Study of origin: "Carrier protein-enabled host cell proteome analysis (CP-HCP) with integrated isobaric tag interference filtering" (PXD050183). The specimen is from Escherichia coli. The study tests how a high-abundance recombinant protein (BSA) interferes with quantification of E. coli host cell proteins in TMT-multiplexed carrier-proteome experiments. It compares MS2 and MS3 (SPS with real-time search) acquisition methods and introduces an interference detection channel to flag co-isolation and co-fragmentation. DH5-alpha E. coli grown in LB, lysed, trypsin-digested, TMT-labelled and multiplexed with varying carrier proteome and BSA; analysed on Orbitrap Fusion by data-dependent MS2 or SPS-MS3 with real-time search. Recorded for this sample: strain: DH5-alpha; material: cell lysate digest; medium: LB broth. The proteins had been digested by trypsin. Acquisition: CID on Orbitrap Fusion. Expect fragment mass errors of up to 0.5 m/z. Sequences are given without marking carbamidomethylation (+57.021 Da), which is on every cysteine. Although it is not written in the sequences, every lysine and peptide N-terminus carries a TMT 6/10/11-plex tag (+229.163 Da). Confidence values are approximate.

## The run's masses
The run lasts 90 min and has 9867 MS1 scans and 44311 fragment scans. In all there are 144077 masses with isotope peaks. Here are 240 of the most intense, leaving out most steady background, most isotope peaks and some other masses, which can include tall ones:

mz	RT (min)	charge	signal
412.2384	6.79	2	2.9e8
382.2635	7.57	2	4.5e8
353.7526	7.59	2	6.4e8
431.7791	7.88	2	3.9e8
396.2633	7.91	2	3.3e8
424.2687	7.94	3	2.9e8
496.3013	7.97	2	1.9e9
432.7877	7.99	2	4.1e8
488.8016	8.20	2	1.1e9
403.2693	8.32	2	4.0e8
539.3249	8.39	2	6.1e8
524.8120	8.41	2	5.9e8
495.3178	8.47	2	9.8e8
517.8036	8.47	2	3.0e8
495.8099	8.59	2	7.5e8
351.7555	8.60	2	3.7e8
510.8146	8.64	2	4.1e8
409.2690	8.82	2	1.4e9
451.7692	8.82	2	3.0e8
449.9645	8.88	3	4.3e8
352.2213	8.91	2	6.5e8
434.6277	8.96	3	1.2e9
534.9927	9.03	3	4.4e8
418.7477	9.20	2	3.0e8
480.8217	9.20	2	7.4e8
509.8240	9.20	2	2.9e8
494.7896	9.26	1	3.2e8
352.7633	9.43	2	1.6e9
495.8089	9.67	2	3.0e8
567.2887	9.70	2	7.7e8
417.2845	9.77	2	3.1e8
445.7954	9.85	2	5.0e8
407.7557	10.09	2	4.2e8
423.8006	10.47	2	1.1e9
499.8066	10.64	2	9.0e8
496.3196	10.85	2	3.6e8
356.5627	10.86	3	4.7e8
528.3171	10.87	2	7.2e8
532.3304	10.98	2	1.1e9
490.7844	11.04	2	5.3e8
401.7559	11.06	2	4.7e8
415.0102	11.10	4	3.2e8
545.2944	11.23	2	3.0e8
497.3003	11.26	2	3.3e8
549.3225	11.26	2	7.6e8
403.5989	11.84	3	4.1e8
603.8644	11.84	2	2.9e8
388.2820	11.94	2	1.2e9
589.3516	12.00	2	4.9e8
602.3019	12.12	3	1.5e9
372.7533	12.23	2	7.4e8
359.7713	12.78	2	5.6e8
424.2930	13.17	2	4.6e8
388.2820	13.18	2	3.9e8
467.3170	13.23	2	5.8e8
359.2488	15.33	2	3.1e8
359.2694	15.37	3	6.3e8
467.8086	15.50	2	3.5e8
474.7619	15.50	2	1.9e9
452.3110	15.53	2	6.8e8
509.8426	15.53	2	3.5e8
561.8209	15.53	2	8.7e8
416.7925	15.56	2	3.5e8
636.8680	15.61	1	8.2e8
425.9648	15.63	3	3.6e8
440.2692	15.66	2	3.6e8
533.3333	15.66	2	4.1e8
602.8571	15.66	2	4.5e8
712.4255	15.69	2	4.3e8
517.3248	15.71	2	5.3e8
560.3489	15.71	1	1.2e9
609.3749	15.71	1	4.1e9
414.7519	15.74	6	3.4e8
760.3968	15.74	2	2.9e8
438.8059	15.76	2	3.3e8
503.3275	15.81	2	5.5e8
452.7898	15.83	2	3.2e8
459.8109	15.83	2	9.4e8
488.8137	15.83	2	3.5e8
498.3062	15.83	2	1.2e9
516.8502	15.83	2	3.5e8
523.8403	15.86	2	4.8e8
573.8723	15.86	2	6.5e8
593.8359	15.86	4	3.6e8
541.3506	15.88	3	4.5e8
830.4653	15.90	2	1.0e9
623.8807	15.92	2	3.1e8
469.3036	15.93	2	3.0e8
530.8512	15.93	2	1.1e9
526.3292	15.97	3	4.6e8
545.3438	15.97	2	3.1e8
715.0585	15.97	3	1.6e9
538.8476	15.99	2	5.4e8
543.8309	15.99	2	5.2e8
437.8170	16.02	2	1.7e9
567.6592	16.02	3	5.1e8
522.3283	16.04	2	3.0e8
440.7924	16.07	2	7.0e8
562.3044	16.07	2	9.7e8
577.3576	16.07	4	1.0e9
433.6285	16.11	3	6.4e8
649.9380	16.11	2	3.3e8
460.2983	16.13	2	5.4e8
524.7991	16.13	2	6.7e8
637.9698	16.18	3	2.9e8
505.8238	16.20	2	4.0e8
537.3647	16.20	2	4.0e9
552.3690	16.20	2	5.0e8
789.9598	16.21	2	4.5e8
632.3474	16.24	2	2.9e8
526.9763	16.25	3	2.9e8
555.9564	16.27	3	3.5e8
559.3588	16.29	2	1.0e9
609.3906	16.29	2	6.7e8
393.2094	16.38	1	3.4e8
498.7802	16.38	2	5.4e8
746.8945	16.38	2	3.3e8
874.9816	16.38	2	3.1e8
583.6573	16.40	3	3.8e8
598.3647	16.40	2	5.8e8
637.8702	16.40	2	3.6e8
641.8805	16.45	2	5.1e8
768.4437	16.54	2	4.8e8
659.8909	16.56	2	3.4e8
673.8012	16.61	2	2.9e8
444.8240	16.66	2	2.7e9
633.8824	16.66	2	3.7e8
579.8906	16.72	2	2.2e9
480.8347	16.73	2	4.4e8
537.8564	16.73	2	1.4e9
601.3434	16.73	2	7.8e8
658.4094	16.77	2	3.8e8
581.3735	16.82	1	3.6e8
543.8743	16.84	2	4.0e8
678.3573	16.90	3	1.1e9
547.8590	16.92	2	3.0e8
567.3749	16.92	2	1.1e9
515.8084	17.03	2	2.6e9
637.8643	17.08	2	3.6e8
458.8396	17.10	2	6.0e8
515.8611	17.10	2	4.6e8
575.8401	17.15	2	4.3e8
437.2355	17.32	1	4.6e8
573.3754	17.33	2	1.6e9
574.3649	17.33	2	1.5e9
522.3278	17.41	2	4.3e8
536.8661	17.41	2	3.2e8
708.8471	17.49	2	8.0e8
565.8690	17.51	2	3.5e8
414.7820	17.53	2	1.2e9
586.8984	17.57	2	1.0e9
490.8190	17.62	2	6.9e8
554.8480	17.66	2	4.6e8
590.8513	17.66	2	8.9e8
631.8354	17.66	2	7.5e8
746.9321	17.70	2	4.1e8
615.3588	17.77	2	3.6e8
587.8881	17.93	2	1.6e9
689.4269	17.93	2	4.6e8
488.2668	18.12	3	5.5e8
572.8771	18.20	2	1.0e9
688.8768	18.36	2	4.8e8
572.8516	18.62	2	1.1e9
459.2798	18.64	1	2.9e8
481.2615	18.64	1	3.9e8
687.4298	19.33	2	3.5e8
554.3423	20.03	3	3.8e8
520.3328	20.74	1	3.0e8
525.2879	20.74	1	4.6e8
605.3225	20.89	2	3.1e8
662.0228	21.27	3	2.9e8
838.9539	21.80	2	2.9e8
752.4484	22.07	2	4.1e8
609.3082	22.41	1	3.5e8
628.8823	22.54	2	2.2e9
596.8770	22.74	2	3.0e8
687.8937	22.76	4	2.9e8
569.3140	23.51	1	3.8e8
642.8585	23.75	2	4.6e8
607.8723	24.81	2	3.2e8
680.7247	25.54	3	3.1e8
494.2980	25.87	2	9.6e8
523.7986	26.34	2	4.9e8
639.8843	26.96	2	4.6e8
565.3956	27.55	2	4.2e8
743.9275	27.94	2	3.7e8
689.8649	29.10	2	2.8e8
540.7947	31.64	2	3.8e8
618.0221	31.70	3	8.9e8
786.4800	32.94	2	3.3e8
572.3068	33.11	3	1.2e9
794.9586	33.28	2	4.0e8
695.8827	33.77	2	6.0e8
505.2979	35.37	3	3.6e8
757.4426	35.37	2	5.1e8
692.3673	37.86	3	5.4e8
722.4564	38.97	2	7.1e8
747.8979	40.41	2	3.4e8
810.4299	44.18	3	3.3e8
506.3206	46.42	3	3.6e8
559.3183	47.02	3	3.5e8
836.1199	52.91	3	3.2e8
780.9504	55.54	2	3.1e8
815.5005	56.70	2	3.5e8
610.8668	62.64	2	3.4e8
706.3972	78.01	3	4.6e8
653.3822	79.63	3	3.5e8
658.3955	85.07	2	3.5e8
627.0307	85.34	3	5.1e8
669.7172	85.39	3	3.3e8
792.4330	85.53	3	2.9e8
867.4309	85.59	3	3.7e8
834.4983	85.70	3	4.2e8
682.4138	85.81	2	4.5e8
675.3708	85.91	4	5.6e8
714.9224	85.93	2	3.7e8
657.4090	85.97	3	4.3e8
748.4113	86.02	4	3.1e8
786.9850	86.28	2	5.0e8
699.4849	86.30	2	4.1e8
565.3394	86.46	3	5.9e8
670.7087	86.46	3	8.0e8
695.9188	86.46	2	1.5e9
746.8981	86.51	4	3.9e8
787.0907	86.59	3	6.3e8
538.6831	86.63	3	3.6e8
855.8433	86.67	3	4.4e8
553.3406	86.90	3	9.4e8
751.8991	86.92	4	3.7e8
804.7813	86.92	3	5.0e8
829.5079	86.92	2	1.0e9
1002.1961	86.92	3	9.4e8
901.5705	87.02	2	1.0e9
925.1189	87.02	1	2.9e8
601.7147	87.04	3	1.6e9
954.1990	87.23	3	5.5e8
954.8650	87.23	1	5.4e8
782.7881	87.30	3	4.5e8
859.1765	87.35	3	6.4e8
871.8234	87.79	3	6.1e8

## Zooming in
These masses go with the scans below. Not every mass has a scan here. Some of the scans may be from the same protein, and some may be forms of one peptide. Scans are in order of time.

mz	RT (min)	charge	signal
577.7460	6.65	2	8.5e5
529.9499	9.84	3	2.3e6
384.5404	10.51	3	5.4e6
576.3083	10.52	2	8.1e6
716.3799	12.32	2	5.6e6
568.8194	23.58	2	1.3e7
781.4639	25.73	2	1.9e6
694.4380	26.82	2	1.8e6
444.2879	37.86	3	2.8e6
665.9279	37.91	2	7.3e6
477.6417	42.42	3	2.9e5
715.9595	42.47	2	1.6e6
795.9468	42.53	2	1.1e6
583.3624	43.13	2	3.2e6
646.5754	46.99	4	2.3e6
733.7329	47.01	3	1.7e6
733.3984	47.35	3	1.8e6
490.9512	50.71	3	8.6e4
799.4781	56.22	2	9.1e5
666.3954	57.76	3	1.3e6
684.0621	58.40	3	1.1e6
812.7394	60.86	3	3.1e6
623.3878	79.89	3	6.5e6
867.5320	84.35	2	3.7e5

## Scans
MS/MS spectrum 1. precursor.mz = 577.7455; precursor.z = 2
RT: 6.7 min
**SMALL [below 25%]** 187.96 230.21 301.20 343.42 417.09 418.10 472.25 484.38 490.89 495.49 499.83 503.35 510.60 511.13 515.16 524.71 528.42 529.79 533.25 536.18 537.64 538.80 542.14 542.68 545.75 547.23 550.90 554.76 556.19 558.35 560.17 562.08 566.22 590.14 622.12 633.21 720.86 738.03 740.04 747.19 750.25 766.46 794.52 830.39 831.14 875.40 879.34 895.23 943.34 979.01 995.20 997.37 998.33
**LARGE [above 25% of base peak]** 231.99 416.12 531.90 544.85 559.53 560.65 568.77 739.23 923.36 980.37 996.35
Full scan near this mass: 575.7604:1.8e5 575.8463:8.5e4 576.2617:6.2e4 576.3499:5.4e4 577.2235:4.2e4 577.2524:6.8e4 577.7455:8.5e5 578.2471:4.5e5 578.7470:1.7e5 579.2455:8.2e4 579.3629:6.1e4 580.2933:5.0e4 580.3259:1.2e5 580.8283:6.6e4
What each peak is: none
Ranking: unassigned

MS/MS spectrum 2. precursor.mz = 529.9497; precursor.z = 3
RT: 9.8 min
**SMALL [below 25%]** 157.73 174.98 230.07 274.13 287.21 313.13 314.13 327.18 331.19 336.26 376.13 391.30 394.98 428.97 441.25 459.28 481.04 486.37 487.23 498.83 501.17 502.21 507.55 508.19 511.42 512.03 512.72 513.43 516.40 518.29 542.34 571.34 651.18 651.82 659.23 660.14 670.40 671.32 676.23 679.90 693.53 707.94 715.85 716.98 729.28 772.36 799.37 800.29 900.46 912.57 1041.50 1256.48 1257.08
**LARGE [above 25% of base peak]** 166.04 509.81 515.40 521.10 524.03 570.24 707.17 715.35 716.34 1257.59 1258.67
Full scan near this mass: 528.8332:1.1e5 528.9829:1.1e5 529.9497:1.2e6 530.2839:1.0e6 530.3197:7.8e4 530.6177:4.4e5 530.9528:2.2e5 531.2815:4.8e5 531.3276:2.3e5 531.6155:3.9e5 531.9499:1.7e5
What each peak is: 174.98 -> y1 +R; 331.19 -> y2 +R; 166.04 -> y2(2+); 274.13 -> y4(2+) +TD; 676.23 -> y5 +E; 459.28 -> y7(2+) +QL; 509.81 -> y8(2+) +T; 651.18 -> y11(2+) +PGE; 287.21 -> b1 +G; 441.25 -> b3 +PG; 570.24 -> b4 +E; 671.32 -> b5 +T; 799.37 -> b6 +Q; 912.57 -> b7 +L; 1041.50 -> b8 +E; 521.10 -> b8(2+); 1257.59 -> b10 +TD; 707.17 -> b11(2+) +R; 313.13 -> y2-H2O; 659.23 -> y5-NH3; 772.36 -> y6-NH3; 900.46 -> y7-NH3; 391.30 -> b6-H2O(2+); 542.34 -> a4; 512.72 -> b8-H2O(2+) or b8-NH3(2+); 524.03 -> prec-H2O(3+); 571.34 -> b4 13C; 660.14 -> y5-NH3 13C; 800.29 -> b6 13C; 1258.67 -> b10 13C
Ranking:
1. GPGETQLETDRR, 99%
From: GTPase HflX (hflX, P25519)

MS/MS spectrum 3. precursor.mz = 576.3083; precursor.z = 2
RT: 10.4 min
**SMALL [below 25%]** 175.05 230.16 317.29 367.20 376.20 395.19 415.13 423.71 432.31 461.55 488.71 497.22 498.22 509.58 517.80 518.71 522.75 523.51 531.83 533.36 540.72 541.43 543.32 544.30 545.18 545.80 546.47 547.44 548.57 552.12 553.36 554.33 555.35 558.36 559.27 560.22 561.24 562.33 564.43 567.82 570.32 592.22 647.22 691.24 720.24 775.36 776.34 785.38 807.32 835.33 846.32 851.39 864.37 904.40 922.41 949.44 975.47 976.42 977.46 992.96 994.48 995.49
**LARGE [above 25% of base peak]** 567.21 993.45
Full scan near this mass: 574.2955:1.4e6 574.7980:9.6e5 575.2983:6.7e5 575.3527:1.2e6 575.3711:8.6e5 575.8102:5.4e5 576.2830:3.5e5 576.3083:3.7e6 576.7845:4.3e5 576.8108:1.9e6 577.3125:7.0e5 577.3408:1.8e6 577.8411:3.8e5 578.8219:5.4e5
What each peak is: 175.05 -> y1 +R; 432.31 -> y4 +SGL; 560.22 -> y5 +Q; 691.24 -> y6 +M; 835.33 -> y8 +GS; 317.29 -> b1 +S; 592.22 -> b4 +GSM; 720.24 -> b5 +Q; 807.32 -> b6 +S; 864.37 -> b7 +G; 977.46 -> b8 +L; 415.13 -> y4-NH3; 543.32 -> y5-NH3; 846.32 -> b7-H2O; 949.44 -> a8; 567.21 -> prec-H2O(2+)
Ranking:
1. SGSMQSGLR, 99%
From: Non-specific ribonucleoside hydrolase RihC (rihC, Q8XA41)

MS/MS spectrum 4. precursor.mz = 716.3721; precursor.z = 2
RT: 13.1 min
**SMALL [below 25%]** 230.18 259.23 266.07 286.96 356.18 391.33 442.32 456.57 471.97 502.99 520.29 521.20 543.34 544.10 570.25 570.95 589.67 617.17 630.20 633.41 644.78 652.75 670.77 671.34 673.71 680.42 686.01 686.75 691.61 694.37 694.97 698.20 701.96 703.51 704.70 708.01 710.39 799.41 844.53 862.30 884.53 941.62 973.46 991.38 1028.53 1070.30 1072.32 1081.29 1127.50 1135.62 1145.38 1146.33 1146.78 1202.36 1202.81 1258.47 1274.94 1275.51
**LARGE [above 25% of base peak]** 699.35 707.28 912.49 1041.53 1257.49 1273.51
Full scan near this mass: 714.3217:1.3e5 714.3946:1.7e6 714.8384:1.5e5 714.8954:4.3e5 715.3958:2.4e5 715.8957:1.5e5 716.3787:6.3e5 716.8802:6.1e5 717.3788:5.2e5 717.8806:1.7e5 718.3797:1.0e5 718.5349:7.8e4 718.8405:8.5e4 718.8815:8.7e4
Relative to scan 2, the neutral mass is about 156.10 Da lighter. Recurring here: that scan's b1, b4, b5, b6, b7, b8 and b10. Shifted by that mass: scan 2's y5 to 520.29 (y4 here).
What each peak is: 391.33 -> y3 +TDR; 520.29 -> y4 +E; 633.41 -> y5 +L; 862.30 -> y7 +TQ; 991.38 -> y8 +E; 1145.38 -> y10 +PG; 286.96 -> b1 +G; 570.25 -> b4 +PGE; 671.34 -> b5 +T; 799.41 -> b6 +Q; 912.49 -> b7 +L; 1041.53 -> b8 +E; 1257.49 -> b10 +TD; 973.46 -> y8-H2O; 1127.50 -> y10-H2O; 259.23 -> a1; 356.18 -> a2; 884.53 -> a7; 707.28 -> prec-H2O(2+); 1146.33 -> y10 13C; 1258.47 -> b10 13C
Ranking:
1. GPGETQLETDR, 99%
From: GTPase HflX (hflX, P25519)

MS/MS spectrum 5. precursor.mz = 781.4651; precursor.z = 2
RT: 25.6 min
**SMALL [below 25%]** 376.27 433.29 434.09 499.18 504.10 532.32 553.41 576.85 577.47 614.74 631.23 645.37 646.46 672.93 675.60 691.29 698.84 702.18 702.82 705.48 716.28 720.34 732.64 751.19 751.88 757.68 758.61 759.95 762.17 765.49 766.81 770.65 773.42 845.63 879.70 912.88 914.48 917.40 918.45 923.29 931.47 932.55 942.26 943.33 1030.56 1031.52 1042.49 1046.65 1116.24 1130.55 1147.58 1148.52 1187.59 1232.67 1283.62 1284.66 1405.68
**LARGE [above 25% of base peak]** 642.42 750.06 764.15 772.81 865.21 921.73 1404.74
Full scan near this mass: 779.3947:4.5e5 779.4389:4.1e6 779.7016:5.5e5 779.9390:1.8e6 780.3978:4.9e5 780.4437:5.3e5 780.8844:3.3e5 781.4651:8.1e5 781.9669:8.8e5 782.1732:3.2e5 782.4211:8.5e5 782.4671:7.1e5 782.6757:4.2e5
What each peak is: 376.27 -> y1 +K; 433.29 -> y2 +G; 532.32 -> y3 +V; 645.37 -> y4 +L; 773.42 -> y5 +Q; 931.47 -> y7 +SA; 631.23 -> b3 +TWN; 917.40 -> b6 +SAQ; 1030.56 -> b7 +L; 914.48 -> y7-NH3; 499.18 -> b2-H2O; 772.81 -> prec-H2O(2+)
Ranking:
1. TWNSAQLVGK, 90%
From: Uncharacterized protein YtfJ (ytfJ, P39187)

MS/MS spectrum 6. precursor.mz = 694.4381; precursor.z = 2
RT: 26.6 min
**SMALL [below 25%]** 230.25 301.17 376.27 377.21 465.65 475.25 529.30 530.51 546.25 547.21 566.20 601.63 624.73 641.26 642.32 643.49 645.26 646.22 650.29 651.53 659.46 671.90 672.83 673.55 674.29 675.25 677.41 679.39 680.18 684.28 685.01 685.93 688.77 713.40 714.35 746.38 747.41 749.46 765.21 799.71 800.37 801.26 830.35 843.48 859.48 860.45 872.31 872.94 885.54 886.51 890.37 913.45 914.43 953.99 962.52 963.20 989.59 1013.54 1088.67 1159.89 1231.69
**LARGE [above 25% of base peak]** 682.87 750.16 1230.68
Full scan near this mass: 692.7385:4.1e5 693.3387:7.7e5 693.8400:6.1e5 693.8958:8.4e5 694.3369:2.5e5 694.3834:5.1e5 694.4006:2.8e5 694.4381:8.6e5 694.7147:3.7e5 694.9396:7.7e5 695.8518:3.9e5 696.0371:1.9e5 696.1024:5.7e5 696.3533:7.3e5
What each peak is: 376.27 -> y1 +K; 475.25 -> y2 +V; 546.25 -> y3 +A; 746.38 -> y5 +AE; 859.48 -> y6 +I; 301.17 -> b1 +A; 529.30 -> b3 +VE; 713.40 -> b5 +IA; 913.45 -> b7 +EA; 885.54 -> a7
Ranking:
1. AVEIAEAVK, 90%
From: GTPase HflX (hflX, P25519)

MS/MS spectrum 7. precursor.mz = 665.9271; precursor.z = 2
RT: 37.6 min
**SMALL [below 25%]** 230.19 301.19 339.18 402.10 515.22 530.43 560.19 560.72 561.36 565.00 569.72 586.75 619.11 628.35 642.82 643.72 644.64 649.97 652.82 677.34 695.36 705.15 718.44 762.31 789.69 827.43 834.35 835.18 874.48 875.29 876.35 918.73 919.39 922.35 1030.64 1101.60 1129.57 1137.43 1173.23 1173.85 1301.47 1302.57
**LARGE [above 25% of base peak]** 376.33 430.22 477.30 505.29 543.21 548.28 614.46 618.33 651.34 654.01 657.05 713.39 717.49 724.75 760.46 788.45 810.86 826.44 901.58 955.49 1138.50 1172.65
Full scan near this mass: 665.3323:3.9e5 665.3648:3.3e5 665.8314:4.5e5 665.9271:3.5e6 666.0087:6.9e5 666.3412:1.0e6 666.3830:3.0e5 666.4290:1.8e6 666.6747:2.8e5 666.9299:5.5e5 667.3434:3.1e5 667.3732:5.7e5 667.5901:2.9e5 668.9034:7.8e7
What each peak is: 376.33 -> y1 +K; 505.29 -> y2 +E; 618.33 -> y3 +L; 717.49 -> y4 +V; 788.45 -> y5 +A; 901.58 -> y6 +L; 1030.64 -> y7 +E; 301.19 -> b1 +A; 430.22 -> b2 +E; 543.21 -> b3 +L; 614.46 -> b4 +A; 713.39 -> b5 +V; 826.44 -> b6 +L; 955.49 -> b7 +E; 695.36 -> b5-H2O; 402.10 -> a2; 515.22 -> a3; 657.05 -> prec-H2O(2+); 718.44 -> y4 13C; 827.43 -> b6 13C
Ranking:
1. AELAVLEK, 99%
From: Ribosome-binding ATPase YchF (ychF, P0ABU3)

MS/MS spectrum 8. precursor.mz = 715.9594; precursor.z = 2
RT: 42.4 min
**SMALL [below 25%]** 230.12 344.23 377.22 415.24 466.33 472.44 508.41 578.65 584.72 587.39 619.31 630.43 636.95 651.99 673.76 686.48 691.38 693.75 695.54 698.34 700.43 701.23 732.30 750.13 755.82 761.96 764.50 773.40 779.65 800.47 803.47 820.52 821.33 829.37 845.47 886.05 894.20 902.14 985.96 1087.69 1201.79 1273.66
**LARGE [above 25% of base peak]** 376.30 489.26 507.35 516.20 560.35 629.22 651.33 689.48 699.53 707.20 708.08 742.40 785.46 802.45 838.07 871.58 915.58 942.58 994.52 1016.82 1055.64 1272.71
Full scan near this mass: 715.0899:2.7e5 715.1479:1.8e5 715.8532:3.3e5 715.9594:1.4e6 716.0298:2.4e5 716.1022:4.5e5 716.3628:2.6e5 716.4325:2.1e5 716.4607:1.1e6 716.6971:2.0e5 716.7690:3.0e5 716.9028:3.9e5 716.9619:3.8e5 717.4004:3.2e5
What each peak is: 376.30 -> y1 +K; 489.26 -> y2 +I; 560.35 -> y3 +A; 689.48 -> y4 +E; 802.45 -> y5 +I; 915.58 -> y6 +L; 1016.82 -> y7 +T; 1087.69 -> y8 +A; 344.23 -> b1 +N; 415.24 -> b2 +A; 516.20 -> b3 +T; 629.22 -> b4 +L; 742.40 -> b5 +I; 871.58 -> b6 +E; 942.58 -> b7 +A; 1055.64 -> b8 +I; 707.20 -> prec-H2O(2+); 377.22 -> y1 13C; 803.47 -> y5 13C
Ranking:
1. NATLIEAIK, 99%
From: Uncharacterized protein YtfJ (ytfJ, P39187)

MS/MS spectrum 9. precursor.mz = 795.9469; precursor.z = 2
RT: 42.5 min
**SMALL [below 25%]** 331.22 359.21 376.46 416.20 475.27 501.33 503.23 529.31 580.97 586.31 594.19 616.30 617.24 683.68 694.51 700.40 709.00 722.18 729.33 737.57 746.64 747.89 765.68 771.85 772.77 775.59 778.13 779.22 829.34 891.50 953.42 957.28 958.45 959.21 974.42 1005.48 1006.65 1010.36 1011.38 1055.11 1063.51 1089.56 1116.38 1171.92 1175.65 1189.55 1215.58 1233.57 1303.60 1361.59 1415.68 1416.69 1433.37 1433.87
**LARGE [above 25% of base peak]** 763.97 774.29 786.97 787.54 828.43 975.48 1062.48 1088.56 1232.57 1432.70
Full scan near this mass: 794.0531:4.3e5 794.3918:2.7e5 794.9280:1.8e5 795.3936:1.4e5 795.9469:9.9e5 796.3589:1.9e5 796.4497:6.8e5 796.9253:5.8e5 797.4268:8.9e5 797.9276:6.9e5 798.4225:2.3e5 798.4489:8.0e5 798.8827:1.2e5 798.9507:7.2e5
What each peak is: 503.23 -> y4; 616.30 -> y5 +L; 891.50 -> y7 +QF; 1005.48 -> y8 +N; 1062.48 -> y9 +G; 1175.65 -> y10 +L; 1232.57 -> y11 +G; 359.21 -> b1 +E; 416.20 -> b2 +G; 529.31 -> b3 +L; 586.31 -> b4 +G; 700.40 -> b5 +N; 828.43 -> b6 +Q; 975.48 -> b7 +F; 1088.56 -> b8 +L; 1189.55 -> b9 +T; 1303.60 -> b10 +N; 1416.69 -> b11 +I; 1215.58 -> y11-NH3; 331.22 -> a1; 501.33 -> a3; 786.97 -> prec-H2O(2+); 829.34 -> b6 13C; 1006.65 -> y8 13C; 1063.51 -> y9 13C; 1089.56 -> b8 13C; 1233.57 -> y11 13C
Ranking:
1. EGLGNQFLTNIR, 99%
From: Ribosome-binding ATPase YchF (ychF, P0ABU3)

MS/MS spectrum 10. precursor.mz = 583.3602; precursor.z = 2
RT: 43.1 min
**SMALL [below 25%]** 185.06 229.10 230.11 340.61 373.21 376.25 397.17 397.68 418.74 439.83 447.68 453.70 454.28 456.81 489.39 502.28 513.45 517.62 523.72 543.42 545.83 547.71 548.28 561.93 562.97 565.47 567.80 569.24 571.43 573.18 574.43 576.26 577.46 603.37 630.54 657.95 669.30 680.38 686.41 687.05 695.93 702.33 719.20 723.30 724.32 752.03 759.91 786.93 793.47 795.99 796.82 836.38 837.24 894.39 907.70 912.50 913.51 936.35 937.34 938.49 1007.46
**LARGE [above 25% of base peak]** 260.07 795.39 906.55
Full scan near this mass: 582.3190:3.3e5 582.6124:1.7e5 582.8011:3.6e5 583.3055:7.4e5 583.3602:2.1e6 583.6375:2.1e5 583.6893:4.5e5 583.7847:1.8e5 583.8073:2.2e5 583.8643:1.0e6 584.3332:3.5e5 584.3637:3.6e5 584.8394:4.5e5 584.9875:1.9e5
What each peak is: none
Ranking: none found

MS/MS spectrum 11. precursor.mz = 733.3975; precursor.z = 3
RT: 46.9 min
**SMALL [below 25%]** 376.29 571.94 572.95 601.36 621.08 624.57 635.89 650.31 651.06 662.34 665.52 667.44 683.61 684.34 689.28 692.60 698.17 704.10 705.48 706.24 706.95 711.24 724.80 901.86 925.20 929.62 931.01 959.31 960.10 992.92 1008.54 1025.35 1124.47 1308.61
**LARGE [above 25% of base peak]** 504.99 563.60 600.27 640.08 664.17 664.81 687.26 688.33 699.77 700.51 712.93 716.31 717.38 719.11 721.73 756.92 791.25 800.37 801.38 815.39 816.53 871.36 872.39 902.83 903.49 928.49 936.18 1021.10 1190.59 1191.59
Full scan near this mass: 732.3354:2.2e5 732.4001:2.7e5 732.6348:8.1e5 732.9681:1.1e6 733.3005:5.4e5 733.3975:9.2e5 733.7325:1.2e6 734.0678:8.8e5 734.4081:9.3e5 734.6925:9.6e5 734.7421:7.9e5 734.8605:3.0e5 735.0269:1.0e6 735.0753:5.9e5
What each peak is: 600.27 -> y5; 687.26 -> y6 +S; 800.37 -> y7 +L; 871.36 -> y8 +A; 1008.54 -> y9 +H; 504.99 -> y9(2+); 635.89 -> y11(2+) +FD; 692.60 -> y12(2+) +L; 791.25 -> y14(2+) +VV; 716.31 -> b6; 815.39 -> b7 +V; 928.49 -> b8 +L; 1190.59 -> b10 +FD; 664.81 -> b11(2+) +H; 699.77 -> b12(2+) +A; 756.92 -> b13(2+) +L; 601.36 -> y5 13C; 688.33 -> y6 13C; 801.38 -> y7 13C; 872.39 -> y8 13C; 929.62 -> b8 13C
Ranking:
1. ATGASVVLFDHALSPAQER, 99%
From: GTPase HflX (hflX, P25519)

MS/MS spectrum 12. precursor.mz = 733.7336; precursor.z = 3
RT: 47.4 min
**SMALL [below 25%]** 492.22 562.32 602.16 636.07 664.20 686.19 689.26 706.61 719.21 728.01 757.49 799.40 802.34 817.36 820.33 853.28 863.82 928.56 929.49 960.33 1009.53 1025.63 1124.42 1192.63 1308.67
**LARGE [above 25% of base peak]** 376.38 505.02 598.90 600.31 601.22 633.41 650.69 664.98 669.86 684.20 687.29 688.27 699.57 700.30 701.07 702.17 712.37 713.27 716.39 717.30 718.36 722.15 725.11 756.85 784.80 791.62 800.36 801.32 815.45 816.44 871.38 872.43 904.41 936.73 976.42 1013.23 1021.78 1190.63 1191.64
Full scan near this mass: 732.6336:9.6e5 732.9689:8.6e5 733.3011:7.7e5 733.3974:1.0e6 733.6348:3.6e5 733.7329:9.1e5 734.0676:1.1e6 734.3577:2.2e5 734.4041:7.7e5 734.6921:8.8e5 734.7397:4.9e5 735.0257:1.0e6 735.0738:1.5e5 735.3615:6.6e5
What each peak is: 601.22 -> y5; 688.27 -> y6 +S; 872.43 -> y8 +AL; 1009.53 -> y9 +H; 1124.42 -> y10 +D; 871.38 -> y16(2+); 716.39 -> b6; 815.45 -> b7 +V; 928.56 -> b8 +L; 1190.63 -> b10 +FD; 664.20 -> b11(2+) +H; 700.30 -> b12(2+) +A; 756.85 -> b13(2+) +L; 800.36 -> b14(2+) +S; 1013.23 -> b18(2+); 728.01 -> prec-H2O(3+); 689.26 -> y6 13C
Ranking:
1. ATGASVVLFDHALSPAQ(+0.98)ER, 35%
2. ATGASVVLFDHALSPAQER picked at isotope +1, 20%
3. other, 45%
Either deamidation, or the instrument picked a heavier isotope.
From: GTPase HflX (hflX, P25519), if the peptide is right

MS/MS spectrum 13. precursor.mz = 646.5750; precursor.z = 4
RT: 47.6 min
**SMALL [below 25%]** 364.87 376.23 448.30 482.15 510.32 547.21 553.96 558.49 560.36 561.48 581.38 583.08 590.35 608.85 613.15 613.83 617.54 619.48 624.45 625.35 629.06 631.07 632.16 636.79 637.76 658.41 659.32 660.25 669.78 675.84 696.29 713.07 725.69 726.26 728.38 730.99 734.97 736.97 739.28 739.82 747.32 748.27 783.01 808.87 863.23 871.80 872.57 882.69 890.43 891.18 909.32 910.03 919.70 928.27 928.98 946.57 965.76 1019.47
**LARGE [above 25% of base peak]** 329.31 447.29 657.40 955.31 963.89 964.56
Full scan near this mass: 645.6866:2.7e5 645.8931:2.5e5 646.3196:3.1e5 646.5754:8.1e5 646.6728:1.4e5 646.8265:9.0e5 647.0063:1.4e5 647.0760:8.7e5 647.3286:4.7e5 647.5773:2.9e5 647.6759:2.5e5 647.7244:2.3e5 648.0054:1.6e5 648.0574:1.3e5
What each peak is: none
Ranking: no confident match

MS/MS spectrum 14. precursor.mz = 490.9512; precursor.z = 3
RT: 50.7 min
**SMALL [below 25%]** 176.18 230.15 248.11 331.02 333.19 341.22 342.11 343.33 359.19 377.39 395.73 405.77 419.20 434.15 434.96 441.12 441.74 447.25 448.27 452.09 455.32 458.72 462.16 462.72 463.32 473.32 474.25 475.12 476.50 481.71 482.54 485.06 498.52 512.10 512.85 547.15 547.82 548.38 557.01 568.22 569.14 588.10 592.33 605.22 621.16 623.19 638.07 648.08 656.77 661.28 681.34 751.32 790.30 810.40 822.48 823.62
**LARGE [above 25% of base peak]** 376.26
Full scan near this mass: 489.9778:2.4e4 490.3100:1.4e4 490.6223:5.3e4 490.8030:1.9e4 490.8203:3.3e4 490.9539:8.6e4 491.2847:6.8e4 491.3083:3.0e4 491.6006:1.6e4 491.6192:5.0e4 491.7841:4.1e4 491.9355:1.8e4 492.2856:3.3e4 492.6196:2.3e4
What each peak is: 476.50 -> y4; 547.15 -> y5 +A; 661.28 -> y6 +N; 790.30 -> y7 +E; 568.22 -> b3 +LPQ; 681.34 -> b4 +L; 405.77 -> b5(2+) +E; 462.72 -> b6(2+) +N; 569.14 -> b3 13C
Ranking:
1. LPQLENAGMLR, 90%
From: Ribosome-binding ATPase YchF (ychF, P0ABU3)

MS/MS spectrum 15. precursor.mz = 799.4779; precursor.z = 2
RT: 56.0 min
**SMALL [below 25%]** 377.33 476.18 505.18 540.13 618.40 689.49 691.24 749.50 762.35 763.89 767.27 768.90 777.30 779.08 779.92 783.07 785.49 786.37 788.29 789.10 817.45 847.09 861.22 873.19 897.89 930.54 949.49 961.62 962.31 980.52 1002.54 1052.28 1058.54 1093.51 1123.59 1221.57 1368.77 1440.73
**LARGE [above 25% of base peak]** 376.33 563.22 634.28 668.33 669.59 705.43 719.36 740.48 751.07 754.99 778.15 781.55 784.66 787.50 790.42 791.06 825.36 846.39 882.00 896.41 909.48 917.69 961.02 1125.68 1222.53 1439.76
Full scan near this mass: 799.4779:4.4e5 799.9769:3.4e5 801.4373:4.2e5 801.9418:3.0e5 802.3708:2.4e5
What each peak is: 376.33 -> y1 +K; 505.18 -> y2 +E; 618.40 -> y3 +I; 689.49 -> y4 +A; 817.45 -> y5 +Q; 930.54 -> y6 +L; 1058.54 -> y7 +Q; 1221.57 -> y8 +Y; 540.13 -> b2 +FY; 668.33 -> b3 +Q; 781.55 -> b4 +L; 909.48 -> b5 +Q; 980.52 -> b6 +A; 1093.51 -> b7 +I; 1222.53 -> b8 +E; 790.42 -> prec-H2O(2+)
Ranking:
1. FYQLQAIEK, 99%
From: GTPase HflX (hflX, P25519)

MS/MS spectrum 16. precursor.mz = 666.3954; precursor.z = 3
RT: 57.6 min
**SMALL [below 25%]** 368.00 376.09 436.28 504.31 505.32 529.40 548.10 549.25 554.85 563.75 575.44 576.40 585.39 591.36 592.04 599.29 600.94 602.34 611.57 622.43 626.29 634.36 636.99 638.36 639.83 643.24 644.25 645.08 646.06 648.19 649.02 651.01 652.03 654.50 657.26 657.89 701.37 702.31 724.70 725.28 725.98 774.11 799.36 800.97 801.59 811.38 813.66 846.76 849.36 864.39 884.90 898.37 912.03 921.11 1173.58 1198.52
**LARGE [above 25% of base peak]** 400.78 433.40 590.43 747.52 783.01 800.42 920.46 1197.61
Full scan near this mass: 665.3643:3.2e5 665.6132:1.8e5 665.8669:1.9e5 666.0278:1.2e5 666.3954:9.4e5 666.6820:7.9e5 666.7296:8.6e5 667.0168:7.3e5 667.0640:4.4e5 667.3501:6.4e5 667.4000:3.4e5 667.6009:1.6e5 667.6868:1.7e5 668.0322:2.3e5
What each peak is: 433.40 -> y2 +GK; 504.31 -> y3 +A; 575.44 -> y4 +A; 800.42 -> y6 +PQ; 400.78 -> y6(2+); 436.28 -> y7(2+) +A; 701.37 -> b4; 563.75 -> b9(2+); 1197.61 -> b10 +A; 599.29 -> b10(2+); 648.19 -> b11(2+) +P; 747.52 -> b13(2+) +QA; 783.01 -> b14(2+) +A; 811.38 -> b15(2+) +G; 554.85 -> b9-H2O(2+); 590.43 -> b10-H2O(2+); 505.32 -> y3 13C; 576.40 -> y4 13C; 702.31 -> b4 13C; 1198.52 -> b10 13C
Ranking:
1. AWTIPVGATAPQAAGK, 99%
From: Ribosome-binding ATPase YchF (ychF, P0ABU3)

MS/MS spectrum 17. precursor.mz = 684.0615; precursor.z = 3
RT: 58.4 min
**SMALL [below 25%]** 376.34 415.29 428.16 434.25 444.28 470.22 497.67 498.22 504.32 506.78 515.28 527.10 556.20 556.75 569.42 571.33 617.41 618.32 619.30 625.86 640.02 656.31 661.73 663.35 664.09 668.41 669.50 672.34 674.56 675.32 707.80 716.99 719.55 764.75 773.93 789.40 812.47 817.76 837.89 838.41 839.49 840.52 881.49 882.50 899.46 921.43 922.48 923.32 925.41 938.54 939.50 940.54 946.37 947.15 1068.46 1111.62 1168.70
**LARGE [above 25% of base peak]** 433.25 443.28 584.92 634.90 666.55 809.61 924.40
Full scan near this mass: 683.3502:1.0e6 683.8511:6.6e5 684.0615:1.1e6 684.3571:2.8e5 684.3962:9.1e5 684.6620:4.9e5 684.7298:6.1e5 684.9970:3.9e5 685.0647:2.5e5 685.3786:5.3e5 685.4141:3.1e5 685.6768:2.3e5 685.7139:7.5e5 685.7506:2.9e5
What each peak is: 376.34 -> y1 +K; 433.25 -> y2 +G; 504.32 -> y3 +A; 618.32 -> y4 +N; 719.55 -> y5 +T; 882.50 -> y6 +Y; 939.50 -> y7 +G; 470.22 -> y7(2+); 515.28 -> b3 +ADV; 812.47 -> b6 +PTV; 899.46 -> b7 +S; 506.78 -> b8(2+) +L; 1111.62 -> b9 +V; 556.20 -> b9(2+); 1168.70 -> b10 +G; 584.92 -> b10(2+); 666.55 -> b11(2+) +Y; 716.99 -> b12(2+) +T; 773.93 -> b13(2+) +N; 809.61 -> b14(2+) +A; 415.29 -> y2-H2O; 881.49 -> b7-H2O; 434.25 -> y2 13C; 619.30 -> y4 13C; 940.54 -> y7 13C
Ranking:
1. ADVPTVSLVGYTNAGK, 99%
From: GTPase HflX (hflX, P25519)

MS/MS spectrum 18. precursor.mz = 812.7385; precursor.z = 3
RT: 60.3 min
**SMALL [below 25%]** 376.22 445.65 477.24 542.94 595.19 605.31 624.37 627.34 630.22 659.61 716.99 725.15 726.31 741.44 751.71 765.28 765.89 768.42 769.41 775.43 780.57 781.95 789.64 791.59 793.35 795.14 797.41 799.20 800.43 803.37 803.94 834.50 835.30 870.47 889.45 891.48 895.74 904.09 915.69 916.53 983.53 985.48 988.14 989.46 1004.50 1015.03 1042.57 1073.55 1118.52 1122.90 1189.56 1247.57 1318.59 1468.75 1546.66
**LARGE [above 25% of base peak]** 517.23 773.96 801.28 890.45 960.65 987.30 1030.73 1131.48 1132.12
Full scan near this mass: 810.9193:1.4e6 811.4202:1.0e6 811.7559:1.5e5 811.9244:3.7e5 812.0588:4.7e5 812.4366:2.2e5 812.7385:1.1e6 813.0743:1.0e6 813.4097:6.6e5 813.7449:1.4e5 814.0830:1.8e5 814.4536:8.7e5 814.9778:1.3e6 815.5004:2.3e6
What each peak is: 517.23 -> y4; 630.22 -> y5 +L; 793.35 -> y6 +Y; 890.45 -> y7 +P; 445.65 -> y7(2+); 1004.50 -> y8 +N; 1118.52 -> y9 +N; 1247.57 -> y10 +E; 624.37 -> y10(2+); 627.34 -> b4; 741.44 -> b5 +N; 870.47 -> b6 +E; 985.48 -> b7 +D; 1042.57 -> b8 +G; 1189.56 -> b9 +F; 595.19 -> b9(2+); 1318.59 -> b10 +E; 716.99 -> b11(2+) +N; 1546.66 -> b12 +N; 773.96 -> b12(2+); 904.09 -> b14(2+) +PY; 960.65 -> b15(2+) +L; 1131.48 -> b18(2+) +DQV; 891.48 -> y7 13C
Ranking:
1. IANVNEDGFENNPYLDQVR, 99%
From: Ribosome-binding ATPase YchF (ychF, P0ABU3)

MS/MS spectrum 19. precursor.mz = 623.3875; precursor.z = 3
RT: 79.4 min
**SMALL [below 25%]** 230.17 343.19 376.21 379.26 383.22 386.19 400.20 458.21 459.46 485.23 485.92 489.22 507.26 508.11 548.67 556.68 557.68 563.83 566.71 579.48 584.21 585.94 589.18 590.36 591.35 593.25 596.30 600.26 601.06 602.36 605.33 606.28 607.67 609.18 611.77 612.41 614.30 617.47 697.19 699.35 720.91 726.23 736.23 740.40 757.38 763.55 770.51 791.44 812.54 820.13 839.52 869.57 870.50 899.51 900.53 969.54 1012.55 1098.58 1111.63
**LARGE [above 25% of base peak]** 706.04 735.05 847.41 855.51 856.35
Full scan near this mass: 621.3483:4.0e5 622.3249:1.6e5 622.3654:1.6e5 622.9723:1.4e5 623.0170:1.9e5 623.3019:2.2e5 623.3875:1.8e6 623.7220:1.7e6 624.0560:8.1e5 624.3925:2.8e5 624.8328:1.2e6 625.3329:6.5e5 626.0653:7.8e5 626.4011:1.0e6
What each peak is: 400.20 -> y3 +PQR; 757.38 -> y4 +K; 969.54 -> y6 +IV; 485.23 -> y6(2+); 1098.58 -> y7 +E; 706.04 -> y10(2+) +QLA; 763.55 -> y11(2+) +D; 343.19 -> b1 +L; 458.21 -> b2 +D; 699.35 -> b4 +QL; 770.51 -> b5 +A; 899.51 -> b6 +E; 1012.55 -> b7 +I; 1111.63 -> b8 +V; 735.05 -> b9(2+) +K; 847.41 -> b11(2+) +PQ; 740.40 -> y4-NH3; 617.47 -> prec-H2O(3+); 900.53 -> b6 13C
Ranking:
1. LDQLAEIVKPQR, 99%
From: Ribosome-binding ATPase YchF (ychF, P0ABU3)

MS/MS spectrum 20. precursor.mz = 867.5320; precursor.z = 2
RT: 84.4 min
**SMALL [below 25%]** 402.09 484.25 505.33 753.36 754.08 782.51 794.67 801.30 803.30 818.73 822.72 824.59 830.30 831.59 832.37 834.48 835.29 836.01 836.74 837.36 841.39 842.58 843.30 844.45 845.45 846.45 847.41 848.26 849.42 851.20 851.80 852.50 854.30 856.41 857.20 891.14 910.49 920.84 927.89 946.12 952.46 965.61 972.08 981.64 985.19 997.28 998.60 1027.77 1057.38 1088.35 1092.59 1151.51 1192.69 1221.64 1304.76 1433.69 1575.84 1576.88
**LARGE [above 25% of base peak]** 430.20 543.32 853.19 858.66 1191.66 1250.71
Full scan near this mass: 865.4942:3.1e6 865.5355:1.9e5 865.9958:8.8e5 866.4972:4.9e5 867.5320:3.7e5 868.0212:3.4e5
What each peak is: 484.25 -> y4; 782.51 -> y8; 910.49 -> y9 +Q; 981.64 -> y10 +A; 1191.66 -> y12 +PL; 1304.76 -> y13 +I; 1433.69 -> y14 +E; 430.20 -> b2 +AE; 543.32 -> b3 +I; 753.36 -> b5 +PL; 824.59 -> b6 +A; 952.46 -> b7 +Q; 1151.51 -> b10 +GAA; 1250.71 -> b11 +V; 402.09 -> a2; 858.66 -> prec-H2O(2+); 1192.69 -> y12 13C
Ranking:
1. AEIPLAQGAAVPLVR, 99%
From: Non-specific ribonucleoside hydrolase RihC (rihC, Q8XA41)

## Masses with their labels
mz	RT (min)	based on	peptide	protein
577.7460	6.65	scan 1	unknown	-
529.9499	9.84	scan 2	GPGETQLETDRR	hflX
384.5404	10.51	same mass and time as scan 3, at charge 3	SGSMQSGLR	rihC
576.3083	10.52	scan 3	SGSMQSGLR	rihC
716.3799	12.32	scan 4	GPGETQLETDR	hflX
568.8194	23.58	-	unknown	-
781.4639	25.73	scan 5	TWNSAQLVGK	ytfJ
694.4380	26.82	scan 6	AVEIAEAVK	hflX
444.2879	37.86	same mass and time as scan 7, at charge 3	AELAVLEK	ychF
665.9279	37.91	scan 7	AELAVLEK	ychF
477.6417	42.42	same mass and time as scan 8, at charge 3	NATLIEAIK	ytfJ
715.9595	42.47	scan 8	NATLIEAIK	ytfJ
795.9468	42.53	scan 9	EGLGNQFLTNIR	ychF
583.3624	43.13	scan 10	unknown	-
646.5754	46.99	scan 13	unknown	-
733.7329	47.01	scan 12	ATGASVVLFDHALSPAQ(+0.98)ER (only a guess)	hflX, if the peptide is right
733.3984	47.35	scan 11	ATGASVVLFDHALSPAQER	hflX
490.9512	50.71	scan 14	LPQLENAGMLR	ychF
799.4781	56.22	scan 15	FYQLQAIEK	hflX
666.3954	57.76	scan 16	AWTIPVGATAPQAAGK	ychF
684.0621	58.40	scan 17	ADVPTVSLVGYTNAGK	hflX
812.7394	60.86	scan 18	IANVNEDGFENNPYLDQVR	ychF
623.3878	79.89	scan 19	LDQLAEIVKPQR	ychF
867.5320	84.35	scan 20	AEIPLAQGAAVPLVR	rihC

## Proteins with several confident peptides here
- Scans 2, 4, 6, 11, 15 and 17: 6 peptides of GTPase HflX (hflX, P25519). These scans cover residues 63-90, 154-165, 195-210 and 383-391 of its 426 residues. Scan 12 may belong here too.
- Scans 3 and 20: 2 peptides of Non-specific ribonucleoside hydrolase RihC (rihC, Q8XA41). These scans cover residues 58-72 and 223-231 of its 304 residues.
- Scans 5 and 8: 2 peptides of Uncharacterized protein YtfJ (ytfJ, P39187). These scans cover residues 51-60 and 77-85 of its 184 residues.
- Scans 7, 9, 14, 16, 18 and 19: 6 peptides of Ribosome-binding ATPase YchF (ychF, P0ABU3). These scans cover residues 51-62, 84-95, 160-167, 169-179, 205-223 and 292-307 of its 363 residues.